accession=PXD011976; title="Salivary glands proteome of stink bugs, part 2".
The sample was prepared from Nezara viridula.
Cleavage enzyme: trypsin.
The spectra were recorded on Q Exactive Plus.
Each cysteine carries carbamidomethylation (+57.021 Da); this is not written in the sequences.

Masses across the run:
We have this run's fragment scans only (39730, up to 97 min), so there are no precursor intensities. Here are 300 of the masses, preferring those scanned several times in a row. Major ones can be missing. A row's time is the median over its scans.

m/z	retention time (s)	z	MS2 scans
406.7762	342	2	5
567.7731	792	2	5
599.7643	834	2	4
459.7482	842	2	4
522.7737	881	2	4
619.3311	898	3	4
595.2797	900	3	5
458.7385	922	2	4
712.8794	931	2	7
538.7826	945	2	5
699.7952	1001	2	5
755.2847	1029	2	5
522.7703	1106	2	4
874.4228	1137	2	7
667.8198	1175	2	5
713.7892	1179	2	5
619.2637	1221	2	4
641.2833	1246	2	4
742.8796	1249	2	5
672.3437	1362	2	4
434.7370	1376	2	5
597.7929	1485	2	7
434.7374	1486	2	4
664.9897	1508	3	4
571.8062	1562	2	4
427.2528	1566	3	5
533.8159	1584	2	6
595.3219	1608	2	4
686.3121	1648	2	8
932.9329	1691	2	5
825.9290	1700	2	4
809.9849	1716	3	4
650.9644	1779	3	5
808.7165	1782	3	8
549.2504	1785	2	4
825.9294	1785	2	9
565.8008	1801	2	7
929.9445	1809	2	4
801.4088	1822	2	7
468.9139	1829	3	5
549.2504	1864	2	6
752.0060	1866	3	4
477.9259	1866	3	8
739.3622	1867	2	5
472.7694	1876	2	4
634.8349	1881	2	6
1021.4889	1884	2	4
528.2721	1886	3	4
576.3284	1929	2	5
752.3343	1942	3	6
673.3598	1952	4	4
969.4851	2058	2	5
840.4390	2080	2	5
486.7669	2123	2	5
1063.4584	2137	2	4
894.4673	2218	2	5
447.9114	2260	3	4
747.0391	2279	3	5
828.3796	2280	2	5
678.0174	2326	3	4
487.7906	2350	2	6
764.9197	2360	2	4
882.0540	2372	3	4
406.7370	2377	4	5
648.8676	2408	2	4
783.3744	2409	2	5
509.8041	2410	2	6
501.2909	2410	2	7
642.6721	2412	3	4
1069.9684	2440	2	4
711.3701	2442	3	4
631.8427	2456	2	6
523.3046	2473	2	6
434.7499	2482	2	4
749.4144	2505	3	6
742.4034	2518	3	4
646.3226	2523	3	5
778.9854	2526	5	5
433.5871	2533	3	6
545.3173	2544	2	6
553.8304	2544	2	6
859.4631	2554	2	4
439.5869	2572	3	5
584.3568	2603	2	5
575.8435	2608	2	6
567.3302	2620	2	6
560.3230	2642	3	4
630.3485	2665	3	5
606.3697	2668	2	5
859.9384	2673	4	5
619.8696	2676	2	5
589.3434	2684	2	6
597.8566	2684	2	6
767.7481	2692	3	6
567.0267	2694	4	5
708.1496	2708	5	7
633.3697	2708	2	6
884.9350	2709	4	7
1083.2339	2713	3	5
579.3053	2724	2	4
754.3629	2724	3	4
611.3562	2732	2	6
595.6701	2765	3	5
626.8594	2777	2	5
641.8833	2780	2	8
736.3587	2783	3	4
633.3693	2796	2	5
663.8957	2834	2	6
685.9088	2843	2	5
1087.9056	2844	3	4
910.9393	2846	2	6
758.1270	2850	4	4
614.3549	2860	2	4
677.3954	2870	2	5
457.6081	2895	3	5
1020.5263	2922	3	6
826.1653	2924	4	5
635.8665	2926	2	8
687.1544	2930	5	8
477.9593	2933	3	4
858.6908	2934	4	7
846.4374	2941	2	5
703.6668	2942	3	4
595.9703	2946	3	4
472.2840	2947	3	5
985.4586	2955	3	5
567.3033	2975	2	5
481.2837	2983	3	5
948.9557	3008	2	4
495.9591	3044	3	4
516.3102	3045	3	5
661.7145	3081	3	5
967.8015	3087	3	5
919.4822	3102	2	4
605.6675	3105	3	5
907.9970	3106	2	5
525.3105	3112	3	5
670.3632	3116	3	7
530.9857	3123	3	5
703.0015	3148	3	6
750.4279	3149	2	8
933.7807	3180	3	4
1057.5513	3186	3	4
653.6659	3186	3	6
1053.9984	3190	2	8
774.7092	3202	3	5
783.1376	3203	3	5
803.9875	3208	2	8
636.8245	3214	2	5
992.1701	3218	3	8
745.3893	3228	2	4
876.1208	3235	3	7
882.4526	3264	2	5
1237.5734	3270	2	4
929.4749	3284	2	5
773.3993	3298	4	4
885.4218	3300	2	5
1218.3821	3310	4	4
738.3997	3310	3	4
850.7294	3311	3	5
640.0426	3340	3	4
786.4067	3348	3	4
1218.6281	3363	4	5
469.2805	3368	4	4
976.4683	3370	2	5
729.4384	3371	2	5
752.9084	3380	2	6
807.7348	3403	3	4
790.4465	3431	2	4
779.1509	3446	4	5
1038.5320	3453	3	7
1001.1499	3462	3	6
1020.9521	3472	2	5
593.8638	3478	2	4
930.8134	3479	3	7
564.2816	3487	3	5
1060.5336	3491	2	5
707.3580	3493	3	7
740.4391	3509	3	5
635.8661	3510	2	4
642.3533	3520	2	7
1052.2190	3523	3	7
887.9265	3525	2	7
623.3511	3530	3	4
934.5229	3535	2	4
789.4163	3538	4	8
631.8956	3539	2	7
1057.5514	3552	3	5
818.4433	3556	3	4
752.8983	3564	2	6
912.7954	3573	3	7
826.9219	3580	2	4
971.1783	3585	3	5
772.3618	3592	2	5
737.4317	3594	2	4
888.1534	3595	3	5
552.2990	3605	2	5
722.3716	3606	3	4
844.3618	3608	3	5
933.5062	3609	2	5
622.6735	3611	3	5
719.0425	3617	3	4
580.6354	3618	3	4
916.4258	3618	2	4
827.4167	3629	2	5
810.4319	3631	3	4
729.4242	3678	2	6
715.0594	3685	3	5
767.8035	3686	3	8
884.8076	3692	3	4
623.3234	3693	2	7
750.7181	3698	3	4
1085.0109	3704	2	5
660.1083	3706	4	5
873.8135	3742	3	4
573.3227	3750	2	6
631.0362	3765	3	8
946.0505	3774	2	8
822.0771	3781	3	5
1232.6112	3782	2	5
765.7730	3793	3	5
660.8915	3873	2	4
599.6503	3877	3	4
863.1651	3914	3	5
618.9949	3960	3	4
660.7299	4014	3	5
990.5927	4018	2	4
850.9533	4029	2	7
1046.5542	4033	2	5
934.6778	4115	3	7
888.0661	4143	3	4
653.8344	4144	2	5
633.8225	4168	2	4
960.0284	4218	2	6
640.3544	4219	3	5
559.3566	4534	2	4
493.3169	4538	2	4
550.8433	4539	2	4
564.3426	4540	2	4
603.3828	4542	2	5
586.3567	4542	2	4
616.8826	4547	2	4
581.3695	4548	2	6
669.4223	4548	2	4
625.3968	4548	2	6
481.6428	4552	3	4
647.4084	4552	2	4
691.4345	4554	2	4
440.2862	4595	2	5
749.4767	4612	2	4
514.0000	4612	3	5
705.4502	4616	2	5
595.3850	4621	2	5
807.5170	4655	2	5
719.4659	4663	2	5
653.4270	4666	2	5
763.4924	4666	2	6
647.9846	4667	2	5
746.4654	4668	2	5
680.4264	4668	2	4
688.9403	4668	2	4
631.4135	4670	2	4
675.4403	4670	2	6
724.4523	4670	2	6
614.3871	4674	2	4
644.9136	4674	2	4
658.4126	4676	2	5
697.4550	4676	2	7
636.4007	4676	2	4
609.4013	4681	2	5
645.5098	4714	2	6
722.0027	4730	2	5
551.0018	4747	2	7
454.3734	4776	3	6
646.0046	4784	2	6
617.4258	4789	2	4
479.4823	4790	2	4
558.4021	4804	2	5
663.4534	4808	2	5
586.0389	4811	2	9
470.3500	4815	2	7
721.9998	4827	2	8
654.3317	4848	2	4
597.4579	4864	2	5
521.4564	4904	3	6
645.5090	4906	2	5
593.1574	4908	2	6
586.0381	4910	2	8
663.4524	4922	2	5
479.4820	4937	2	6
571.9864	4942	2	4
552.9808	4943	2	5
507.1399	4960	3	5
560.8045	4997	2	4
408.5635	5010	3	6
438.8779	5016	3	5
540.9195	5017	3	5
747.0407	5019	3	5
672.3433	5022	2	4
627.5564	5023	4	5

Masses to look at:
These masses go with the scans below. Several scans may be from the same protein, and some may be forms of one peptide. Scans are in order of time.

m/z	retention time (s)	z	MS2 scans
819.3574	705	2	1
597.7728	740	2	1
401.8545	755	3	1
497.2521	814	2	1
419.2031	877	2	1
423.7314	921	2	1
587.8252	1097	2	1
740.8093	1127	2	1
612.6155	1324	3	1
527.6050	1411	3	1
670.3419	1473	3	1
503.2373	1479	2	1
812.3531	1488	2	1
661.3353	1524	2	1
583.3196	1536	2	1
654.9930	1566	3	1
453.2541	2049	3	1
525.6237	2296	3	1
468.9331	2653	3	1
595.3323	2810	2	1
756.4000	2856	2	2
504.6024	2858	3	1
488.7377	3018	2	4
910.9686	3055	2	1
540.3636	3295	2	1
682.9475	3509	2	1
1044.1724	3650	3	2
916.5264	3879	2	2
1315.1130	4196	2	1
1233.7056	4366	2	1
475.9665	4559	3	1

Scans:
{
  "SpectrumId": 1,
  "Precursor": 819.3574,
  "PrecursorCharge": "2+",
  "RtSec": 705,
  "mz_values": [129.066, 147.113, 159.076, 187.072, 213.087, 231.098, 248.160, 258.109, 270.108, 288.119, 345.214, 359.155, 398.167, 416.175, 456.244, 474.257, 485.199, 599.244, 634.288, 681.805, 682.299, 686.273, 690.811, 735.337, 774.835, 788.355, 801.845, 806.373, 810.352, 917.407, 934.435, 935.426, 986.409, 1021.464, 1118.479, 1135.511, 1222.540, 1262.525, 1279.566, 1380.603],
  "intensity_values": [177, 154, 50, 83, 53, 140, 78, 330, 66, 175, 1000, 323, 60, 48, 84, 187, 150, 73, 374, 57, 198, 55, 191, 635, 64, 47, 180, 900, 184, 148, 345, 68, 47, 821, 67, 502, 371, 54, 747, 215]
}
Best candidate: AGETGSNSQATCEPTK
Confidence: 0.99
From: Pleiotrophin/Midkine C-terminal domain-containing protein (NEZAVI_LOCUS5580, A0A9P0E789)
Fragment matches: 345.21 y3, 806.37 y7, 1021.46 y9, 1279.57 y12, 735.34 y6, 1135.51 y10, 634.29 y5, 1222.54 y11, 934.44 y8, 258.11 b3, 359.16 b4, 1380.60 y13, 682.30 y13-NH3^2, 690.81 y13^2, 474.26 y4, 810.35 p-H2O^2, 129.07 b2, 288.12 int GET, 147.11 y1, 485.20 b6-H2O, 917.41 y8-NH3, 231.10 int ET, 456.24 y4-H2O, 187.07 int GE, 248.16 y2, 599.24 b7-H2O, 1118.48 y10-NH3, 270.11 int GET-H2O, 774.84 y15-H2O^2, 398.17 b5-H2O, 681.81 y13-H2O^2, 686.27 b8-H2O, 1262.53 y12-NH3, 213.09 int ET-H2O, 159.08 int TG, 416.18 b5, 986.41 b11-H2O, 788.36 y7-H2O

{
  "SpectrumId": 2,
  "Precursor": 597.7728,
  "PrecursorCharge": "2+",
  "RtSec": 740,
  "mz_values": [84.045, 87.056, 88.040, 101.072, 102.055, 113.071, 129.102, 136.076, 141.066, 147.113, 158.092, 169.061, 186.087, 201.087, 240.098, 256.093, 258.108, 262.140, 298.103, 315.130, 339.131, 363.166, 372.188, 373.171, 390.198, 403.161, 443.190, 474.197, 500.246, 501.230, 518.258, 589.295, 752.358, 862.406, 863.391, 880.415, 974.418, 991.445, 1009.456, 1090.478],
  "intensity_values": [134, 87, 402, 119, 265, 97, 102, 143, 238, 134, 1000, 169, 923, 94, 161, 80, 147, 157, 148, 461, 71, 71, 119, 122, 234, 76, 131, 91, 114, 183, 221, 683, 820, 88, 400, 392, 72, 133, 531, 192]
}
Best candidate: NAEQYAQQDK
Confidence: 0.99
From: Heat shock 70 kDa protein cognate 5 (NEZAVI_LOCUS8019, A0A9P0MPP5)
Fragment matches: 158.09 a2, 186.09 b2, 752.36 y6, 589.30 y5, 1009.46 y8, 315.13 b3, 88.04 imm D, 863.39 y7-NH3, 880.42 y7, 102.06 imm E, 390.20 y3, 518.26 y4, 501.23 y4-NH3, 169.06 b2-NH3, 240.10 int EQ-H2O, 262.14 y2, 298.10 b3-NH3, 258.11 int EQ, 136.08 imm Y, 147.11 y1, 84.05 imm E-H2O, 991.45 y8-H2O, 443.19 b4, 373.17 y3-NH3, 101.07 imm Q, 372.19 y3-H2O, 500.25 y4-H2O, 129.10 y1-H2O, 201.09 int AE, 862.41 y7-H2O, 87.06 a1, 363.17 int QYA

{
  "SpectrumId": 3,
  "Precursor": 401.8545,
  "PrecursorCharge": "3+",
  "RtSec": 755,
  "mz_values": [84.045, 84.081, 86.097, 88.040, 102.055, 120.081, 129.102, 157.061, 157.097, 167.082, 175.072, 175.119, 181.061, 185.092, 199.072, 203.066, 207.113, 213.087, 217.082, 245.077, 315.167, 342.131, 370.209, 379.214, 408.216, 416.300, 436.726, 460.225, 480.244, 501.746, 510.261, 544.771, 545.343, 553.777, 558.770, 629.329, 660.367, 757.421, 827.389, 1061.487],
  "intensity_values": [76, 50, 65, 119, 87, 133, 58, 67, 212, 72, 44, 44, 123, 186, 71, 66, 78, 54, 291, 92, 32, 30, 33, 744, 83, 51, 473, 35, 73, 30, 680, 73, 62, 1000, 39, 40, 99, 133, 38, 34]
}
Best candidate: DESDPDEIRK
Confidence: 0.99
From: Heat shock 70 kDa protein cognate 5 (NEZAVI_LOCUS8019, A0A9P0MPP5)
Fragment matches: 379.21 y6^2, 436.73 y7^2, 217.08 a2, 185.09 int DP-CO, 757.42 y6, 88.04 a1, 660.37 y5, 245.08 b2, 102.06 imm E, 84.05 imm E-H2O, 480.24 y8^2, 544.77 y9^2, 203.07 int SD, 86.10 imm L/I, 545.34 y4, 129.10 y1-H2O, 213.09 int DP, 416.30 y3, 84.08 imm K-NH3, 175.07 int SD-CO, 370.21 y6-H2O^2, 342.13 int PDE

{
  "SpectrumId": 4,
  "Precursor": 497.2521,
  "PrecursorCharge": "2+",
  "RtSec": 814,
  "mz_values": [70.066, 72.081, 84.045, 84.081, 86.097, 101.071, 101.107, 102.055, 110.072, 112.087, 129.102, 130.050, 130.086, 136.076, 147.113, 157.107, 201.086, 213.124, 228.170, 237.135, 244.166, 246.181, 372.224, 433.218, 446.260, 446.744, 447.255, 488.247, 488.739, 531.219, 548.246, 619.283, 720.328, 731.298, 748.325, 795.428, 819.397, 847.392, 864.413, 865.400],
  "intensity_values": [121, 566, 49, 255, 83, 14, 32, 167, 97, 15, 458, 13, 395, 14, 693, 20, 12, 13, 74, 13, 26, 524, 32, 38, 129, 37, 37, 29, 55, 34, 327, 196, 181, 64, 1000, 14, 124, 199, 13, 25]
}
Best candidate: RFEDAEVK
Confidence: 0.99
From: Heat shock 70 kDa protein cognate 5 (NEZAVI_LOCUS8019, A0A9P0MPP5)
Fragment matches: 748.33 b6, 147.11 y1, 72.08 imm V, 246.18 y2, 129.10 y1-H2O, 130.09 y1-NH3, 548.25 b4, 84.08 imm K-NH3, 847.39 b7, 619.28 b5, 720.33 a6, 102.06 imm E, 446.26 y4, 819.40 a7, 228.17 y2-H2O, 731.30 b6-NH3, 488.74 p-NH3^2, 84.05 imm E-H2O, 433.22 b3, 531.22 b4-NH3, 101.11 imm K, 488.25 p-H2O^2, 112.09 imm R-NH3, 201.09 int AE

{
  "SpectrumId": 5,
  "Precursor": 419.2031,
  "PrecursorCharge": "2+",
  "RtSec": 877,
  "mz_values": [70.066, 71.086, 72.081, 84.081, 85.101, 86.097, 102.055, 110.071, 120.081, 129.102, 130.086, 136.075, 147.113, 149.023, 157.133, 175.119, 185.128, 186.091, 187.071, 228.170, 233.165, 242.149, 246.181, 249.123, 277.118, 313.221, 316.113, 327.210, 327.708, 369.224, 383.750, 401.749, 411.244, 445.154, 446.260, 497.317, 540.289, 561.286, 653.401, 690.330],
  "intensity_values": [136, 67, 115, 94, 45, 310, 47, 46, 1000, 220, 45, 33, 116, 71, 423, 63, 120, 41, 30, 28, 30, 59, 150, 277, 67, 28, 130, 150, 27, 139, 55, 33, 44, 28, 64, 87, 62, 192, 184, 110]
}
Relative to scan 4, this peptide measures about 156.10 Da lighter. Shared peaks include scan 4's y1, y2 and y4. Moved by the same mass: scan 4's b3 to 277.12 (b2 here).
Best candidate: FEDAEVK
Confidence: 0.99
From: Heat shock 70 kDa protein cognate 5 (NEZAVI_LOCUS8019, A0A9P0MPP5)
Fragment matches: 120.08 imm F, 249.12 a2, 129.10 y1-H2O, 561.29 y5, 246.18 y2, 316.11 int EDA, 147.11 y1, 72.08 imm V, 690.33 y6, 84.08 imm K-NH3, 277.12 b2, 446.26 y4, 102.06 imm E, 130.09 y1-NH3, 187.07 int DA, 445.15 int EDAE, 228.17 y2-H2O

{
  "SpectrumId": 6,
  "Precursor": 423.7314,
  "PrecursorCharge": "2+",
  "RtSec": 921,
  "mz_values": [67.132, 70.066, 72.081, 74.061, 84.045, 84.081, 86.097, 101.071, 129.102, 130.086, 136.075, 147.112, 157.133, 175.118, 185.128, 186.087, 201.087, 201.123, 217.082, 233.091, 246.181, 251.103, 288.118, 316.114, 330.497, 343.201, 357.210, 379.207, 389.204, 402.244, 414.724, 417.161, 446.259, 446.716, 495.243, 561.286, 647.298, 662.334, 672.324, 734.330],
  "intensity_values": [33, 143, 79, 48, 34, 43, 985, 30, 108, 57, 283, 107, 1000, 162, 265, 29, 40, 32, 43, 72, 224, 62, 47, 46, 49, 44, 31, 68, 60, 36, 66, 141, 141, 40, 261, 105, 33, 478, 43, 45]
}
Best candidate: ALTDAEVK
Confidence: 0.99
From: Heat shock 70 kDa protein cognate 5 (NEZAVI_LOCUS8019, A0A9P0MPP5)
Fragment matches: 157.13 a2, 86.10 imm L/I, 662.33 y6, 185.13 b2, 246.18 y2, 417.16 int TDAE, 446.26 y4, 129.10 y1-H2O, 147.11 y1, 561.29 y5, 72.08 imm V, 379.21 y7-H2O^2, 414.72 p-H2O^2, 130.09 y1-NH3, 74.06 imm T, 288.12 int TDA, 316.11 int DAE, 217.08 int TD, 84.08 imm K-NH3, 201.09 int AE, 84.05 imm E-H2O, 357.21 y3-H2O

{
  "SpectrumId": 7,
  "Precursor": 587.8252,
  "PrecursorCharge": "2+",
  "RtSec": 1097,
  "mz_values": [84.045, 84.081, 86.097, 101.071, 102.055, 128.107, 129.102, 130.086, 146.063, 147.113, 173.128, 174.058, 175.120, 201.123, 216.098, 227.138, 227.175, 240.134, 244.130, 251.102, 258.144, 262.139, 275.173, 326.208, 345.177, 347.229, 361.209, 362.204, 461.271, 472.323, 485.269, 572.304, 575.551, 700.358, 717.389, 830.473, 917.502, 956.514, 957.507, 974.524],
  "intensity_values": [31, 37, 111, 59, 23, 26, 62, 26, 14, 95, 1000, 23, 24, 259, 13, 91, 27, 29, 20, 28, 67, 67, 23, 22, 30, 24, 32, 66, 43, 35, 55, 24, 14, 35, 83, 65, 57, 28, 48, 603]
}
Best candidate: TVGSLQQNSLK
Confidence: 0.99
From: Heat shock 70 kDa protein cognate 5 (NEZAVI_LOCUS8019, A0A9P0MPP5)
Fragment matches: 173.13 a2, 974.52 y9, 201.12 b2, 86.10 imm L/I, 147.11 y1, 717.39 y6, 258.14 b3, 830.47 y7, 129.10 y1-H2O, 101.07 imm Q, 917.50 y8, 957.51 y9-NH3, 461.27 y4, 84.08 imm K-NH3, 700.36 y6-NH3, 84.05 imm Q-NH3, 345.18 b4, 240.13 b3-H2O, 956.51 y9-H2O, 130.09 y1-NH3, 572.30 y5-NH3, 347.23 y3, 244.13 int VGS

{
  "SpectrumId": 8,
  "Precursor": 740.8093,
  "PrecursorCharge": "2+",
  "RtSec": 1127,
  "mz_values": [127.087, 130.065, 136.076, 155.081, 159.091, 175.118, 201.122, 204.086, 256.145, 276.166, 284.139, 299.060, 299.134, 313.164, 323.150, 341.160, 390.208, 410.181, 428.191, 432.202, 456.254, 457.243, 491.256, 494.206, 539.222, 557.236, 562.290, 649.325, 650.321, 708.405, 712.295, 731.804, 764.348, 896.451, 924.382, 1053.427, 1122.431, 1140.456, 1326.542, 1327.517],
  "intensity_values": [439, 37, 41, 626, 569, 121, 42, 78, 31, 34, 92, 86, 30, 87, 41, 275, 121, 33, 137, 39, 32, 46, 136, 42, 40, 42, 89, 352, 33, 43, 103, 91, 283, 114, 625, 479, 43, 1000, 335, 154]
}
Best candidate: GPWSECDSATNTR
Confidence: 0.99
From: Pleiotrophin/Midkine C-terminal domain-containing protein (NEZAVI_LOCUS5580, A0A9P0E789)
Fragment matches: 1140.46 y10, 155.08 b2, 924.38 y8, 159.09 imm W, 1053.43 y9, 127.09 a2, 649.33 y6, 1326.54 y11, 764.35 y7, 341.16 b3, 428.19 b4, 491.26 y4, 390.21 y3, 175.12 y1, 712.30 y12^2, 284.14 int PW, 731.80 p-H2O^2, 562.29 y5, 313.16 a3, 557.24 b5, 323.15 b3-H2O, 539.22 b5-H2O, 276.17 y2, 410.18 b4-H2O, 256.15 int PW-CO

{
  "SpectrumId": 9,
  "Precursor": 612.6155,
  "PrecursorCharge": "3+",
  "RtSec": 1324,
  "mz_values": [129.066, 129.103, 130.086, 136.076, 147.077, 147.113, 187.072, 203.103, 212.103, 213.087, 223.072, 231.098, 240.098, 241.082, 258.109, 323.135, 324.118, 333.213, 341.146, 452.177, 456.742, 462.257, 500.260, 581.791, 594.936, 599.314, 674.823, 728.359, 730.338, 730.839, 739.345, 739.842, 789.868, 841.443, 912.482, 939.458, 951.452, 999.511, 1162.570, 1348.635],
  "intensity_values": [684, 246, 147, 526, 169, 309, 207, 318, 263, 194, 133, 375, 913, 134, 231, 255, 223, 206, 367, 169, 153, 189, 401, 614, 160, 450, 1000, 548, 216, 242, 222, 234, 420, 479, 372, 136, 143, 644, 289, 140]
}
Best candidate: EQTEGEYSALEHESVK
Confidence: 0.99
From: Isocitrate dehydrogenase [NAD] subunit, mitochondrial (NEZAVI_LOCUS12767, A0A9P0MVT2)
Fragment matches: 674.82 y12^2, 240.10 b2-H2O, 999.51 y9, 581.79 y10^2, 728.36 y6, 136.08 imm Y, 841.44 y7, 599.31 y5, 789.87 y14^2, 500.26 y9^2, 231.10 int TE, 912.48 y8, 341.15 b3-H2O, 203.10 int TE-CO, 147.11 y1, 1162.57 y10, 129.10 y1-H2O, 730.84 y13-H2O^2 iso1, 739.84 y13^2 iso1, 258.11 b2, 739.35 y13^2, 730.34 y13-H2O^2, 187.07 int EG, 333.21 y3, 213.09 int TE-H2O, 462.26 y4, 456.74 y8^2, 130.09 y1-NH3, 1348.64 y12, 241.08 b2-NH3

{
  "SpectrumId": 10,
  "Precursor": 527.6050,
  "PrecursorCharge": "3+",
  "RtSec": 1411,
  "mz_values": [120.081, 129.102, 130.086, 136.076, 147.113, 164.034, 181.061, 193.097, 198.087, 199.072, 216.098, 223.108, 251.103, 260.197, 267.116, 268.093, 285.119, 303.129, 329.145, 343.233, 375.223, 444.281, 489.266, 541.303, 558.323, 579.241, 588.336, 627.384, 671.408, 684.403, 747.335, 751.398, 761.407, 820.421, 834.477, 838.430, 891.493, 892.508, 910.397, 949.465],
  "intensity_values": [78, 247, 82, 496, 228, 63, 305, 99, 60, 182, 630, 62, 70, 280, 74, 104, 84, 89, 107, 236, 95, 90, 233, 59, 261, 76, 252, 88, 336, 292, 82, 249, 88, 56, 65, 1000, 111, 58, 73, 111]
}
Best candidate: MKETAEGYLNTPVK
Confidence: 0.99
From: Heat shock 70 kDa protein cognate 5 (NEZAVI_LOCUS8019, A0A9P0MPP5)
Fragment matches: 136.08 imm Y, 671.41 y6, 558.32 y5, 129.10 y1-H2O, 343.23 y3, 147.11 y1, 891.49 y8, 444.28 y4, 747.34 b7, 130.09 y1-NH3, 910.40 b8, 834.48 y7, 541.30 y5-NH3

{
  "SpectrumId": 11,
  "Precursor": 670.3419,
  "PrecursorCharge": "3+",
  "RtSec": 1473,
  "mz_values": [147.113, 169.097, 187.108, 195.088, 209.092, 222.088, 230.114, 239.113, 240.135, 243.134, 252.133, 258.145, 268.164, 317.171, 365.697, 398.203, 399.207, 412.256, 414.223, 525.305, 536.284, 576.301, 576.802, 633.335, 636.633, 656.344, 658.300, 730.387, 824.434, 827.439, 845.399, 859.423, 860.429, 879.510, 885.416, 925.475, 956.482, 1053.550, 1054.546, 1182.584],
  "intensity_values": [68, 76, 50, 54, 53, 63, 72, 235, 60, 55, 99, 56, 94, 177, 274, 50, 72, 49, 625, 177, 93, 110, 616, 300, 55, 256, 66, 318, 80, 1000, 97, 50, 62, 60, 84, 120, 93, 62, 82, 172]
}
Best candidate: KEPAVMPATQEPPPPYTR
Confidence: 0.99
From: Secretory carrier-associated membrane protein (NEZAVI_LOCUS7151, A0A9P0MK65)
Fragment matches: 827.44 y7, 414.22 y7^2, 730.39 y6, 633.34 y5, 365.70 y6^2, 656.34 b6, 525.31 b5, 317.17 y5^2, 1182.58 b11, 925.48 b9, 268.16 int PAV, 536.28 y4, 956.48 y8, 1054.55 b10 iso1, 824.43 b8, 169.10 b3-H2O^2, 230.11 int TQ, 399.21 int PAVM, 1053.55 b10, 240.14 b2-H2O, 258.15 b2, 398.20 int PATQ

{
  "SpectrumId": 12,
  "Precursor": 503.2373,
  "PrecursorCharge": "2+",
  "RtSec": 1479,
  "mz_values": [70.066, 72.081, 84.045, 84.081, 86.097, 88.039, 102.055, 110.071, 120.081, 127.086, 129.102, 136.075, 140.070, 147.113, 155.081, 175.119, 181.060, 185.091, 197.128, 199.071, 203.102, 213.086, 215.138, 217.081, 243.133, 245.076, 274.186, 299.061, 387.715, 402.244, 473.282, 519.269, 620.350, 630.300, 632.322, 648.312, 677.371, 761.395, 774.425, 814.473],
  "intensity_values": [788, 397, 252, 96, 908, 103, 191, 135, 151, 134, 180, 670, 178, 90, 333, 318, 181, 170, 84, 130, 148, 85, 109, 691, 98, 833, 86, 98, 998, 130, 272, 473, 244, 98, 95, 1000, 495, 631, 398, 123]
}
Best candidate: DEIENMVR
Confidence: 0.99
From: Heat shock 70 kDa protein cognate 5 (NEZAVI_LOCUS8019, A0A9P0MPP5)
Fragment matches: 648.31 y5, 86.10 imm L/I, 245.08 b2, 217.08 a2, 761.40 y6, 519.27 y4, 72.08 imm V, 175.12 y1, 84.05 imm E-H2O, 102.06 imm E, 215.14 int EI-CO, 88.04 a1, 630.30 y5-H2O, 243.13 int EI, 274.19 y2

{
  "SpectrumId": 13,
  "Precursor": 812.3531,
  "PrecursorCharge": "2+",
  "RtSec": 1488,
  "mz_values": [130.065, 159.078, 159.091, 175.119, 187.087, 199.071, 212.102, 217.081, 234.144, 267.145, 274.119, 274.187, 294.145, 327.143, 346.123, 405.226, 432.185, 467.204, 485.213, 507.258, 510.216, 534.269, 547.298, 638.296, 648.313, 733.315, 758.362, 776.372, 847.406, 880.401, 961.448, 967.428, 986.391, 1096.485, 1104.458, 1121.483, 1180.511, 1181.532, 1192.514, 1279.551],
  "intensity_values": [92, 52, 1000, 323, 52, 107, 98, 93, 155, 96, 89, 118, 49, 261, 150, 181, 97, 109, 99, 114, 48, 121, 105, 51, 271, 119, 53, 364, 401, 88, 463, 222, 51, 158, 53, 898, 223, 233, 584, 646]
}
Best candidate: GTWSACNAQNEMVR
Confidence: 0.99
From: Pleiotrophin/Midkine C-terminal domain-containing protein (NEZAVI_LOCUS5580, A0A9P0E789)
Fragment matches: 159.09 imm W, 1121.48 y9, 1279.55 y11, 1192.51 y10, 961.45 y8, 847.41 y7, 776.37 y6, 175.12 y1, 648.31 y5, 327.14 b3-H2O, 405.23 y3, 534.27 y4, 733.32 y12^2, 274.19 y2, 485.21 b5-H2O, 432.19 b4, 274.12 int WS, 1104.46 y9-NH3, 758.36 y6-H2O, 159.08 b2

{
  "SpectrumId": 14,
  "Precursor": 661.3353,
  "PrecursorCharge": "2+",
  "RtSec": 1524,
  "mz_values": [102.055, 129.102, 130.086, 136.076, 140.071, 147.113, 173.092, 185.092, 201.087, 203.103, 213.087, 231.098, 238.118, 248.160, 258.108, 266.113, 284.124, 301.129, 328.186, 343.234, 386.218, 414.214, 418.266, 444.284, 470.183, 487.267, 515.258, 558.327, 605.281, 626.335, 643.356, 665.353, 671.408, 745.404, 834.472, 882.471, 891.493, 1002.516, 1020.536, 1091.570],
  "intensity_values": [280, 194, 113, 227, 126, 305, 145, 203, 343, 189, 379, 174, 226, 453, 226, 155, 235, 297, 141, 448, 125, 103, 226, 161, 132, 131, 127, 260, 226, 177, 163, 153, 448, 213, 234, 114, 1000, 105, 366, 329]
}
Relative to scan 10, the neutral mass is about 259.14 Da lighter. The peaks in common include that scan's y1, y3, y4, y5, y6, y7 and y8.
Best candidate: ETAEGYLNTPVK
Confidence: 0.99
From: Heat shock 70 kDa protein cognate 5 (NEZAVI_LOCUS8019, A0A9P0MPP5)
Fragment matches: 891.49 y8, 343.23 y3, 671.41 y6, 213.09 b2-H2O, 1020.54 y9, 201.09 int AE, 1091.57 y10, 147.11 y1, 102.06 a1, 558.33 y5, 284.12 b3-H2O, 834.47 y7, 136.08 imm Y, 258.11 int AEG, 129.10 y1-H2O, 203.10 a2, 231.10 b2, 444.28 y4, 173.09 int TA, 470.18 b5-H2O, 130.09 y1-NH3, 1002.52 y9-H2O

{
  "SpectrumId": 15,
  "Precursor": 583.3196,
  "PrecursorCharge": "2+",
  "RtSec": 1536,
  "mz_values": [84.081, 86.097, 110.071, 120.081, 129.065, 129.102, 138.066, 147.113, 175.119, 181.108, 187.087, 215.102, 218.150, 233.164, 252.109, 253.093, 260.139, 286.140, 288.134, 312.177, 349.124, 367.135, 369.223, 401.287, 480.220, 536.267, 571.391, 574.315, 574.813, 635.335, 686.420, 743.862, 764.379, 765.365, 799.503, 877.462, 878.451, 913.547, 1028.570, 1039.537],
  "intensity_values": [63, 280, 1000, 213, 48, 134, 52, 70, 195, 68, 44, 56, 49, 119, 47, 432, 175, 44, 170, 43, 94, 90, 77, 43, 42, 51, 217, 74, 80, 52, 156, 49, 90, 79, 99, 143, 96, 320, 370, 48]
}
Best candidate: HDNIDAVIIR
Confidence: 0.99
From: Isocitrate dehydrogenase [NAD] subunit, mitochondrial (NEZAVI_LOCUS12767, A0A9P0MVT2)
Fragment matches: 110.07 imm H, 253.09 b2, 1028.57 y9, 913.55 y8, 86.10 imm L/I, 571.39 y5, 175.12 y1, 686.42 y6, 799.50 y7, 349.12 b3-H2O, 367.14 b3, 574.81 p-H2O^2 iso1, 574.32 p-H2O^2, 286.14 int DAV, 401.29 y3, 480.22 b4
Apparently also in the isolation window: TWIEVSGSSAK, 2+, precursor 582.80. Ions: 147.11 y1, 218.15 y2, 288.13 b2, 536.27 y6, 635.34 y7, 764.38 y8, 877.46 y9

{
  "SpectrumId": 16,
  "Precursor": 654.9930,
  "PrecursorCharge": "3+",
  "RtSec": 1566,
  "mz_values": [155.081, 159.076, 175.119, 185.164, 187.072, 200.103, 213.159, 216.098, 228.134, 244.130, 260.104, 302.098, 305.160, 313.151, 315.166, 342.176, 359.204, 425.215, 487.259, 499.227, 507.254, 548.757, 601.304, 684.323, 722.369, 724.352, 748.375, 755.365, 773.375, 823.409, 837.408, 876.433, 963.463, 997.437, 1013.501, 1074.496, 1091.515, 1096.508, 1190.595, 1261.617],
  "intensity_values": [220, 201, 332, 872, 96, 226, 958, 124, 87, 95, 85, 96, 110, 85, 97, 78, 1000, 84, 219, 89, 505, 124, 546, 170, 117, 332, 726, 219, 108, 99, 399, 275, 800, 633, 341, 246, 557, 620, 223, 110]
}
Best candidate: GAASTAATAAVQSQFNQPSR
Confidence: 0.99
From: Secretory carrier-associated membrane protein (NEZAVI_LOCUS7151, A0A9P0MK65)
Fragment matches: 359.20 y3, 963.46 y8, 748.38 y6, 1091.52 y9, 601.30 y5, 175.12 y1, 876.43 y7, 1074.50 y9-NH3, 200.10 b3, 1190.60 y10, 487.26 y4, 755.37 b10-H2O, 159.08 int AS, 684.32 b9-H2O, 216.10 int QS, 1261.62 y11, 773.38 b10, 315.17 int VQS, 244.13 int TAA, 228.13 int VQ, 313.15 int QPS, 342.18 y3-NH3

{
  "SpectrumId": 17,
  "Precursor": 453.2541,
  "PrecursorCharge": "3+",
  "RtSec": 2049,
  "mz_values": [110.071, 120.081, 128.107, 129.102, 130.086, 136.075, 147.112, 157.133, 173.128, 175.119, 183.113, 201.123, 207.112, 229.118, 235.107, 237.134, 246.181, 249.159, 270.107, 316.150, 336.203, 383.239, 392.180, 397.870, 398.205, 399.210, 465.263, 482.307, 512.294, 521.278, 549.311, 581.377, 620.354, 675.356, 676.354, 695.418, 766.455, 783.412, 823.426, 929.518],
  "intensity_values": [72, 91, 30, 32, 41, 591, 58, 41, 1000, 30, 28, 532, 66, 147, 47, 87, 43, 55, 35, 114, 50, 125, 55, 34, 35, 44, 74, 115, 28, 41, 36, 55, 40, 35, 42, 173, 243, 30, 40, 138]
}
Best candidate: SLDLYANVVHVK
Confidence: 0.99
From: Isocitrate dehydrogenase [NAD] subunit, mitochondrial (NEZAVI_LOCUS12767, A0A9P0MVT2)
Fragment matches: 173.13 a2, 136.08 imm Y, 201.12 b2, 766.46 y7, 695.42 y6, 229.12 int LD, 929.52 y8, 383.24 y3, 482.31 y4, 316.15 b3, 237.13 int VH, 465.26 y8^2, 110.07 imm H, 207.11 int YA-CO, 147.11 y1, 392.18 int DLY, 581.38 y5, 336.20 int VVH, 235.11 int YA, 246.18 y2, 130.09 y1-NH3, 129.10 y1-H2O, 183.11 b2-H2O

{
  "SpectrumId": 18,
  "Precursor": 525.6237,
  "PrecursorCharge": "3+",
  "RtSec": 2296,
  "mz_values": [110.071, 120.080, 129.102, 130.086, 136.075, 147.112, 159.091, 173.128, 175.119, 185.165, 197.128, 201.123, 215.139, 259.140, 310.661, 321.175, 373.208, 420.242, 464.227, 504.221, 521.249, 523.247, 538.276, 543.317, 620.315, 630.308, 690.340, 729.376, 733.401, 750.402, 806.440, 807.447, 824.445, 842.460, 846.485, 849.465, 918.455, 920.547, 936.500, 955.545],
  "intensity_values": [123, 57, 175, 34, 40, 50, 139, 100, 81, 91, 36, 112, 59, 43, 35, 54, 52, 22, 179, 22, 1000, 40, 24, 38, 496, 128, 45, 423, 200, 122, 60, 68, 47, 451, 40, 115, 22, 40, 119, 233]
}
Best candidate: KSDIGEVLLVGGMTR
Confidence: 0.99
From: Heat shock 70 kDa protein cognate 5 (NEZAVI_LOCUS8019, A0A9P0MPP5)
Fragment matches: 521.25 y5, 620.32 y6, 842.46 b8, 729.38 b7, 955.55 b9, 733.40 y7, 464.23 y4, 630.31 b6, 175.12 y1, 824.45 b8-H2O, 259.14 y2-NH3, 846.49 y8, 310.66 y6^2, 504.22 y5-NH3

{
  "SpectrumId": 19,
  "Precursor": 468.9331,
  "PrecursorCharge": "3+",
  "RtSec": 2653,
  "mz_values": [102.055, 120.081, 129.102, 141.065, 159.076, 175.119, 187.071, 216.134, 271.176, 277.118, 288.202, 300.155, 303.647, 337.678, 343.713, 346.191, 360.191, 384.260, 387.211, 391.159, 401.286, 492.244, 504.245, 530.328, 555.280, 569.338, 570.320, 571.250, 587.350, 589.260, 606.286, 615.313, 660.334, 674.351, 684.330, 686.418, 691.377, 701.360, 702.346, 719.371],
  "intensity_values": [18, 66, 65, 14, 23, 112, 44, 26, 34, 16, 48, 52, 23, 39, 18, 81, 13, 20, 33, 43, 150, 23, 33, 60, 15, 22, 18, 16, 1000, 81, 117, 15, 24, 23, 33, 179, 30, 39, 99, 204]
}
Best candidate: SKFENLVGELIR
Confidence: 0.98
From: Heat shock 70 kDa protein cognate 5 (NEZAVI_LOCUS8019, A0A9P0MPP5)
Fragment matches: 587.35 y5, 719.37 b6, 686.42 y6, 401.29 y3, 606.29 b5, 175.12 y1, 702.35 b6-NH3, 589.26 b5-NH3, 120.08 imm F, 530.33 y4, 300.16 int GEL, 288.20 y2, 187.07 int GE, 391.16 int FEN, 701.36 b6-H2O, 271.18 y2-NH3, 504.25 int FENL, 691.38 a6, 216.13 b2, 159.08 int GE-CO, 303.65 b5^2, 492.24 b4, 569.34 y5-H2O, 384.26 y3-NH3, 102.06 imm E, 343.71 y6^2, 570.32 y5-NH3, 277.12 int FE, 360.19 b6^2

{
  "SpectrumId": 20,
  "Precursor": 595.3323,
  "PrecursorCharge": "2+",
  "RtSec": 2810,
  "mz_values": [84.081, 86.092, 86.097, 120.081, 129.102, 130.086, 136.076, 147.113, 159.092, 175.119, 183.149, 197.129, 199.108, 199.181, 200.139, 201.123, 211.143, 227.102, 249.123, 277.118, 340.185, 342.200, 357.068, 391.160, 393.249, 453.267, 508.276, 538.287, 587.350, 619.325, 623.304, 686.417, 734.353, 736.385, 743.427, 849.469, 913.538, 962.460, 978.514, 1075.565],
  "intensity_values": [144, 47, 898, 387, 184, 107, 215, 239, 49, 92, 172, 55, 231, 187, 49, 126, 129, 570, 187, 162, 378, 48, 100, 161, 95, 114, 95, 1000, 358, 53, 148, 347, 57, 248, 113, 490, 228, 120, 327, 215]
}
Relative to scan 19, this peptide measures about 215.13 Da lighter. Shared peaks include scan 19's y1, y5 and y6. Shifted by that mass: that scan's b4 to 277.12 (b2 here), b5 to 391.16 (b3 here).
Best candidate: FENLVGELIR
Confidence: 0.90
From: Heat shock 70 kDa protein cognate 5 (NEZAVI_LOCUS8019, A0A9P0MPP5)
Fragment matches: 86.10 imm L/I, 120.08 imm F, 587.35 y5, 686.42 y6, 913.54 y8, 249.12 a2, 277.12 b2, 391.16 b3, 175.12 y1
Apparently also in the isolation window: IPELIDDFVK, 2+, precursor 594.83. Ions: 147.11 y1, 211.14 b2, 340.19 b3, 393.25 y3, 453.27 b4, 508.28 y4, 623.30 y5, 736.39 y6, 849.47 y7, 978.51 y8, 1075.57 y9

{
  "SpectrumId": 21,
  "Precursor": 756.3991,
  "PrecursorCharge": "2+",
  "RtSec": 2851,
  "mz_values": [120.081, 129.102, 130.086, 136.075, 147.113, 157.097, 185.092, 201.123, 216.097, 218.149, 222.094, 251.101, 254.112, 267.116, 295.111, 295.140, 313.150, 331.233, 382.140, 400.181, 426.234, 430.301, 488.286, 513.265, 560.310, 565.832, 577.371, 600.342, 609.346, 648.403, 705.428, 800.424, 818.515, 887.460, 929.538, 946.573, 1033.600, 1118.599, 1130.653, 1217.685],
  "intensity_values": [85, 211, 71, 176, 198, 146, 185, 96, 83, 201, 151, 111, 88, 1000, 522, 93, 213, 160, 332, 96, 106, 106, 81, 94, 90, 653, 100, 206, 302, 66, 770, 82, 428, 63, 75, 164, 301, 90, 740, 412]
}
Best candidate: MYSPSQIGAFVLAK
Confidence: 0.99
From: Heat shock 70 kDa protein cognate 5 (NEZAVI_LOCUS8019, A0A9P0MPP5)
Fragment matches: 267.12 a2, 705.43 y7, 1130.65 y11, 565.83 y11^2, 295.11 b2, 818.52 y8, 1217.69 y12, 382.14 b3, 609.35 y12^2, 1033.60 y10, 313.15 int PSQ, 129.10 y1-H2O, 600.34 y12-H2O^2, 218.15 y2, 147.11 y1, 185.09 int SP, 136.08 imm Y, 946.57 y9, 331.23 y3, 157.10 int SP-CO, 251.10 int YS, 430.30 y4, 426.23 int PSQI, 577.37 y5, 201.12 y2-NH3, 400.18 int SPSQ, 295.14 int PSQ-H2O, 120.08 imm F, 216.10 int SQ, 929.54 y9-NH3, 130.09 y1-NH3, 648.40 y6

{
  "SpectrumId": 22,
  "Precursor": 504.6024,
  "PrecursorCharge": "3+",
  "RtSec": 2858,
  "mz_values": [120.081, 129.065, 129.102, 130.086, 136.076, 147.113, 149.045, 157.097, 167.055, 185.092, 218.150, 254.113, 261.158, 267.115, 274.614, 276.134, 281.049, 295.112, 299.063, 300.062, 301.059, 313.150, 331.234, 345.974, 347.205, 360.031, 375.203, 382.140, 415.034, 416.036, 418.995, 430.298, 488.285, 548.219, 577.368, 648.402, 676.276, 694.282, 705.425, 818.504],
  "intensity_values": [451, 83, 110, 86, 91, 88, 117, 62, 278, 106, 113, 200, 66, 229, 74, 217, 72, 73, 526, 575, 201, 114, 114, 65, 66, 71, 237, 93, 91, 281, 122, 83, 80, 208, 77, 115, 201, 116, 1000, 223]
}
The same neutral mass as scan 21, in a different charge state and at about the same time. Shared peaks include that scan's y1, y2, y3, y4, y5, y6, y7 and y8.
Best candidate: MYSPSQIGAFVLAK
Confidence: 0.99
From: Heat shock 70 kDa protein cognate 5 (NEZAVI_LOCUS8019, A0A9P0MPP5)
Fragment matches: 705.43 y7, 120.08 imm F, 375.20 int GAFV, 267.12 a2, 818.50 y8, 276.13 int GAF, 548.22 b5-H2O, 676.28 b6-H2O, 694.28 b6, 648.40 y6, 313.15 int PSQ, 331.23 y3, 218.15 y2, 129.10 y1-H2O, 185.09 int SP, 382.14 b3, 136.08 imm Y, 147.11 y1, 130.09 y1-NH3, 129.07 int GA, 430.30 y4, 577.37 y5, 295.11 b2, 157.10 int SP-CO

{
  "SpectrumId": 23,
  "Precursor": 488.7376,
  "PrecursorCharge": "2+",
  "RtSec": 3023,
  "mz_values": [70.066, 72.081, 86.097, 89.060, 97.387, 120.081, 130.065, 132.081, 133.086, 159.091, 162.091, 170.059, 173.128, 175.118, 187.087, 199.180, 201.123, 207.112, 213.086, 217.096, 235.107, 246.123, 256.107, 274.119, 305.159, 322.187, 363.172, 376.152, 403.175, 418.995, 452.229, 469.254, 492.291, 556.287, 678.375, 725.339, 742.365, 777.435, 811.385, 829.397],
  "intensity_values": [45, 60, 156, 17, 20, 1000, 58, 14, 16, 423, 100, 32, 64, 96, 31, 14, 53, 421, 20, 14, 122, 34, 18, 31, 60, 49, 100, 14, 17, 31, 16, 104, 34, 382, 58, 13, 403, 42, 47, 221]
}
Best candidate: no confident match

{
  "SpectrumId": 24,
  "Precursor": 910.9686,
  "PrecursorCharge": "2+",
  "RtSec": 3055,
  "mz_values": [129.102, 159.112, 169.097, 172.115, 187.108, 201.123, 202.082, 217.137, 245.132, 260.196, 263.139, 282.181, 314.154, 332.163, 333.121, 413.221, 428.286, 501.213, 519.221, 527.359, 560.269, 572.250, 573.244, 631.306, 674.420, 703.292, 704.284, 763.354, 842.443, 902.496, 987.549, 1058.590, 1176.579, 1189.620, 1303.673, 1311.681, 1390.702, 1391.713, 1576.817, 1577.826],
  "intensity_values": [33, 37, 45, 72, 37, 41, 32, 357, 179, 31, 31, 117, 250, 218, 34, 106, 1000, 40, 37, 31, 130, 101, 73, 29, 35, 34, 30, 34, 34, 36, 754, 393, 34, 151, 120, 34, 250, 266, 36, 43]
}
Best candidate: MISVSNMAPTDFVPALK
Confidence: 0.99
From: DEP domain-containing protein (NEZAVI_LOCUS15802, A0A9P0HVP7)
Fragment matches: 428.29 y4, 987.55 y9, 1058.59 y10, 217.14 a2, 1391.71 y13 iso1, 1390.70 y13, 314.15 b3-H2O, 332.16 b3, 245.13 b2, 1189.62 y11, 560.27 int PTDFV, 1303.67 y12, 282.18 int PAL, 413.22 b4-H2O, 169.10 int AP, 1577.83 y15 iso1, 201.12 int IS, 187.11 int SV, 159.11 int SV-CO, 1576.82 y15, 674.42 y6, 763.35 b7, 333.12 int SNM, 129.10 y1-H2O, 202.08 int SN, 527.36 y5, 260.20 y2

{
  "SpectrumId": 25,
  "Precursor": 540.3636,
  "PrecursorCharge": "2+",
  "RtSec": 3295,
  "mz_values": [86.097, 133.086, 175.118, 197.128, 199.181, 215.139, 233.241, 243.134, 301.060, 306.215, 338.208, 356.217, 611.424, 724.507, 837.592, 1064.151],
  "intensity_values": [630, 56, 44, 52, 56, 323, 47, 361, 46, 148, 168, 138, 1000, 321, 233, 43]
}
Best candidate: ELILPLIIR
Confidence: 0.99
From: DEP domain-containing protein (NEZAVI_LOCUS15802, A0A9P0HVP7)
Fragment matches: 611.42 y5, 86.10 imm L/I, 243.13 b2, 215.14 a2, 724.51 y6, 837.59 y7, 338.21 b3-H2O, 306.22 y5^2, 356.22 b3, 175.12 y1

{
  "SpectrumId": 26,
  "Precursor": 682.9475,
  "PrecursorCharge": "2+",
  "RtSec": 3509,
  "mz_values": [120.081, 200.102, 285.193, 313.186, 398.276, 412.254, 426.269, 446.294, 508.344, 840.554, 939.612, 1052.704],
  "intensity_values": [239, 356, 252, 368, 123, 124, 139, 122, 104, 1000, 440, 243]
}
Best candidate: GAALLVPALLISVK
Confidence: 0.90
From: DEP domain-containing protein (NEZAVI_LOCUS15802, A0A9P0HVP7)
Fragment matches: 840.55 y8, 939.61 y9, 313.19 b4, 200.10 b3, 285.19 a4, 1052.70 y10, 426.27 b5, 398.28 a5, 446.29 y4, 508.34 int PALLI

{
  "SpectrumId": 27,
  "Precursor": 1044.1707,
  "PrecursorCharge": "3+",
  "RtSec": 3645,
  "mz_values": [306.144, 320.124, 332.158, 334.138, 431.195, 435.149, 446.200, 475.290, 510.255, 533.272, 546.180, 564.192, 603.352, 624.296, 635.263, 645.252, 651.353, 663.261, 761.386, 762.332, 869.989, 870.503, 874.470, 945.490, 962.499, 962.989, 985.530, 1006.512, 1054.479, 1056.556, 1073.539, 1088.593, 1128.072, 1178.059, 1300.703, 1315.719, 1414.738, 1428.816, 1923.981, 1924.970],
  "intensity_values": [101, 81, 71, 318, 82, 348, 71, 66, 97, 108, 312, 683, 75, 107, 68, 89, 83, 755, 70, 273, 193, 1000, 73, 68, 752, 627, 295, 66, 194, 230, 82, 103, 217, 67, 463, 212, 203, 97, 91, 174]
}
Best candidate: (ac)-SGFDDVVNPFSPPTVDNPFADPAVQQVTK
Confidence: 0.90
From: Secretory carrier-associated membrane protein (NEZAVI_LOCUS7151, A0A9P0MK65)
Fragment matches: 870.50 y8, 663.26 b6, 962.50 y18^2, 564.19 b5, 1300.70 y12, 435.15 int GFDD, 334.14 b3, 546.18 b5-H2O, 985.53 y9, 762.33 b7, 1056.56 y10, 1128.07 y21^2, 1414.74 y13, 1924.97 y18 iso1, 624.30 int PPTVDN, 306.14 a3, 510.26 int PPTVD, 1923.98 y18, 645.25 b6-H2O, 431.20 int PFAD, 320.12 int GFD, 603.35 y5, 332.16 int PFS, 446.20 int NPFS, 635.26 a6, 475.29 y4

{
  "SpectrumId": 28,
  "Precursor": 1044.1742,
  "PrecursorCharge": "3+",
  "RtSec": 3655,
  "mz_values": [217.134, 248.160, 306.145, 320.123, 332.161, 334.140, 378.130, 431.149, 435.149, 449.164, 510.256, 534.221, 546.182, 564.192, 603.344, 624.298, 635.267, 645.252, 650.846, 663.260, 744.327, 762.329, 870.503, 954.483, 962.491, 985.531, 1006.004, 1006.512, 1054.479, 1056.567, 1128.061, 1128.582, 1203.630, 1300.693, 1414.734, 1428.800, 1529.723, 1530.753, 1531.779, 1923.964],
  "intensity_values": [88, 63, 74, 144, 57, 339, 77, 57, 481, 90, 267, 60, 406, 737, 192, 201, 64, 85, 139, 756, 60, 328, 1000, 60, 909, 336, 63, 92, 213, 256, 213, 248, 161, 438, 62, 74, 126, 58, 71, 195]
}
The same precursor as scan 27 and at about the same time. Recurring here: that scan's y8, y9, y10, y12, y13, y18, y18^2 and y21^2.
Best candidate: (ac)-SGFDDVVNPFSPPTVDNPFADPAVQQVTK
Confidence: 0.99
From: Secretory carrier-associated membrane protein (NEZAVI_LOCUS7151, A0A9P0MK65)
Fragment matches: 870.50 y8, 962.49 y18^2, 663.26 b6, 564.19 b5, 435.15 int GFDD, 1300.69 y12, 546.18 b5-H2O, 334.14 b3, 985.53 y9, 762.33 b7, 510.26 int PPTVD, 1056.57 y10, 1128.06 y21^2, 624.30 int PPTVDN, 1923.96 y18, 603.34 y5, 1203.63 y11, 320.12 int GFD, 650.85 y12^2, 1006.51 y19^2 iso1, 449.16 b4, 645.25 b6-H2O, 378.13 int FDD, 306.15 a3, 635.27 a6, 1006.00 y19^2, 248.16 y2, 1414.73 y13, 744.33 b7-H2O, 332.16 int PFS, 431.15 b4-H2O

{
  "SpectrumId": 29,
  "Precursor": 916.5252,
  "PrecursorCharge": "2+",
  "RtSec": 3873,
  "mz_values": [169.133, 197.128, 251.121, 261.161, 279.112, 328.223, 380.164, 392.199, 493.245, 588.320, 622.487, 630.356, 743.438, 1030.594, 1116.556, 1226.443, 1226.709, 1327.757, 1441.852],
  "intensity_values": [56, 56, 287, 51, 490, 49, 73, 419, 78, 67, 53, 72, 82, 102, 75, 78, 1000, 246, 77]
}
Best candidate: MFILTPVSTVLQNLGAK
Confidence: 0.90
From: Prefoldin subunit 1 (NEZAVI_LOCUS15448, A0A9P0MWP4)
Fragment matches: 1226.71 y12, 279.11 b2, 392.20 b3, 251.12 a2, 1327.76 y13, 1030.59 y10, 743.44 y7, 630.36 y6, 588.32 b5-H2O, 169.13 int PV-CO, 197.13 int PV, 261.16 int FI, 328.22 int ILT

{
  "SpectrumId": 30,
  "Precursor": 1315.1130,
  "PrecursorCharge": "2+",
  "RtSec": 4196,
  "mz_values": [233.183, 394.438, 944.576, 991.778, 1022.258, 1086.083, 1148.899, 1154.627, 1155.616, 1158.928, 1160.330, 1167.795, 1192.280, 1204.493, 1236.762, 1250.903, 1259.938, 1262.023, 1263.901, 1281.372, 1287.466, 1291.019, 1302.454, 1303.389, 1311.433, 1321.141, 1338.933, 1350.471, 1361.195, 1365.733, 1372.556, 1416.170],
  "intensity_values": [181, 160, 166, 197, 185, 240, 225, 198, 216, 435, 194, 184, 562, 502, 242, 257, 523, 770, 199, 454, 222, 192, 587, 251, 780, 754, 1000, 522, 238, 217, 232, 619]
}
Best candidate: unassigned

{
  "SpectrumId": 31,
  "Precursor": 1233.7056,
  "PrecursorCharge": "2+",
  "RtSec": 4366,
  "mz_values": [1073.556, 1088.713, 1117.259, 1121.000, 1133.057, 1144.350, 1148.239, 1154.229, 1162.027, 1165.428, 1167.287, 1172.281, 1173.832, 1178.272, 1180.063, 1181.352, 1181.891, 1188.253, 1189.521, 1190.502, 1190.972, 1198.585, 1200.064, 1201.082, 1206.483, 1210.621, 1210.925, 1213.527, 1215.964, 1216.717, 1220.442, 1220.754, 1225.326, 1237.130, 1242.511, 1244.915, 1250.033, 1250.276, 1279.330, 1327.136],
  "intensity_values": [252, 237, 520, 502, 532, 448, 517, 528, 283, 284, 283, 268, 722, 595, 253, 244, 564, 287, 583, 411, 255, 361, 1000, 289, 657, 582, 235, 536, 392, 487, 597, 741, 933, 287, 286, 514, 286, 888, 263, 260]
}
Best candidate: no confident match

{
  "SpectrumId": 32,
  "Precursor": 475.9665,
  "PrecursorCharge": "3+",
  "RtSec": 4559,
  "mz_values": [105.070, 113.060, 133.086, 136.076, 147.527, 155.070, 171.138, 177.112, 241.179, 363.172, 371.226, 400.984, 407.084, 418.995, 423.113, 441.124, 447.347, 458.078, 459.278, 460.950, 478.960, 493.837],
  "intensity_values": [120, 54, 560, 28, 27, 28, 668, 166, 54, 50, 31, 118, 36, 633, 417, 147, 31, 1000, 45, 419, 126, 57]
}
Best candidate: no reliable match

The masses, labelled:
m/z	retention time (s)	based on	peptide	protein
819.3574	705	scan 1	AGETGSNSQATCEPTK	Pleiotrophin/Midkine C-terminal domain-containing protein (A0A9P0E789)
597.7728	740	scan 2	NAEQYAQQDK	Heat shock 70 kDa protein cognate 5 (A0A9P0MPP5)
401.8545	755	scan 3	DESDPDEIRK	Heat shock 70 kDa protein cognate 5 (A0A9P0MPP5)
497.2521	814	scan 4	RFEDAEVK	Heat shock 70 kDa protein cognate 5 (A0A9P0MPP5)
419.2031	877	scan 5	FEDAEVK	Heat shock 70 kDa protein cognate 5 (A0A9P0MPP5)
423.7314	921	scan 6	ALTDAEVK	Heat shock 70 kDa protein cognate 5 (A0A9P0MPP5)
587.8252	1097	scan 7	TVGSLQQNSLK	Heat shock 70 kDa protein cognate 5 (A0A9P0MPP5)
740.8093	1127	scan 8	GPWSECDSATNTR	Pleiotrophin/Midkine C-terminal domain-containing protein (A0A9P0E789)
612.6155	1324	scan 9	EQTEGEYSALEHESVK	Isocitrate dehydrogenase [NAD] subunit, mitochondrial (A0A9P0MVT2)
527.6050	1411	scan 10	MKETAEGYLNTPVK	Heat shock 70 kDa protein cognate 5 (A0A9P0MPP5)
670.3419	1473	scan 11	KEPAVMPATQEPPPPYTR	Secretory carrier-associated membrane protein (A0A9P0MK65)
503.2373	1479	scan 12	DEIENMVR	Heat shock 70 kDa protein cognate 5 (A0A9P0MPP5)
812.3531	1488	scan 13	GTWSACNAQNEMVR	Pleiotrophin/Midkine C-terminal domain-containing protein (A0A9P0E789)
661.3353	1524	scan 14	ETAEGYLNTPVK	Heat shock 70 kDa protein cognate 5 (A0A9P0MPP5)
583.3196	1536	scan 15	HDNIDAVIIR	Isocitrate dehydrogenase [NAD] subunit, mitochondrial (A0A9P0MVT2)
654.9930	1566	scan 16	GAASTAATAAVQSQFNQPSR	Secretory carrier-associated membrane protein (A0A9P0MK65)
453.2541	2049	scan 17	SLDLYANVVHVK	Isocitrate dehydrogenase [NAD] subunit, mitochondrial (A0A9P0MVT2)
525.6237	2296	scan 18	KSDIGEVLLVGGMTR	Heat shock 70 kDa protein cognate 5 (A0A9P0MPP5)
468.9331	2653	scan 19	SKFENLVGELIR	Heat shock 70 kDa protein cognate 5 (A0A9P0MPP5)
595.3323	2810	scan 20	FENLVGELIR	Heat shock 70 kDa protein cognate 5 (A0A9P0MPP5)
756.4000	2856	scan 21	MYSPSQIGAFVLAK	Heat shock 70 kDa protein cognate 5 (A0A9P0MPP5)
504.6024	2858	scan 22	MYSPSQIGAFVLAK	Heat shock 70 kDa protein cognate 5 (A0A9P0MPP5)
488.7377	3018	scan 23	unknown	-
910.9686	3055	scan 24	MISVSNMAPTDFVPALK	DEP domain-containing protein (A0A9P0HVP7)
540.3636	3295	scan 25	ELILPLIIR	DEP domain-containing protein (A0A9P0HVP7)
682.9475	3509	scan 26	GAALLVPALLISVK	DEP domain-containing protein (A0A9P0HVP7)
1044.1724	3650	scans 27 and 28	(ac)-SGFDDVVNPFSPPTVDNPFADPAVQQVTK	Secretory carrier-associated membrane protein (A0A9P0MK65)
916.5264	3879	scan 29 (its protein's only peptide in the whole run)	MFILTPVSTVLQNLGAK	Prefoldin subunit 1 (A0A9P0MWP4) (rests on one peptide)
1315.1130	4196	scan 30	unknown	-
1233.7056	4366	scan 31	unknown	-
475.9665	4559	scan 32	unknown	-

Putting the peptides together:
- Scans 1, 8 and 13: 3 peptides of Pleiotrophin/Midkine C-terminal domain-containing protein (NEZAVI_LOCUS5580, A0A9P0E789). These scans cover residues 52-64, 74-89 and 104-117 of its 168 residues.
- Scans 2, 3, 4, 5, 6, 7, 10, 12, 14, 18, 19, 20, 21 and 22: 13 peptides of Heat shock 70 kDa protein cognate 5 (NEZAVI_LOCUS8019, A0A9P0MPP5). These scans cover residues 118-125, 152-179, 341-352, 361-383, 548-565 and 618-638 of its 674 residues.
- Scans 9, 15 and 17: 3 peptides of Isocitrate dehydrogenase [NAD] subunit, mitochondrial (NEZAVI_LOCUS12767, A0A9P0MVT2). These scans cover residues 137-148 and 157-182 of its 386 residues.
- Scans 11, 16, 27 and 28: 3 peptides of Secretory carrier-associated membrane protein (NEZAVI_LOCUS7151, A0A9P0MK65). These scans cover residues 2-30, 64-81 and 336-355 of its 360 residues.
- Scans 24, 25 and 26: 3 peptides of DEP domain-containing protein (NEZAVI_LOCUS15802, A0A9P0HVP7). These scans cover residues 237-259 and 330-346 of its 747 residues.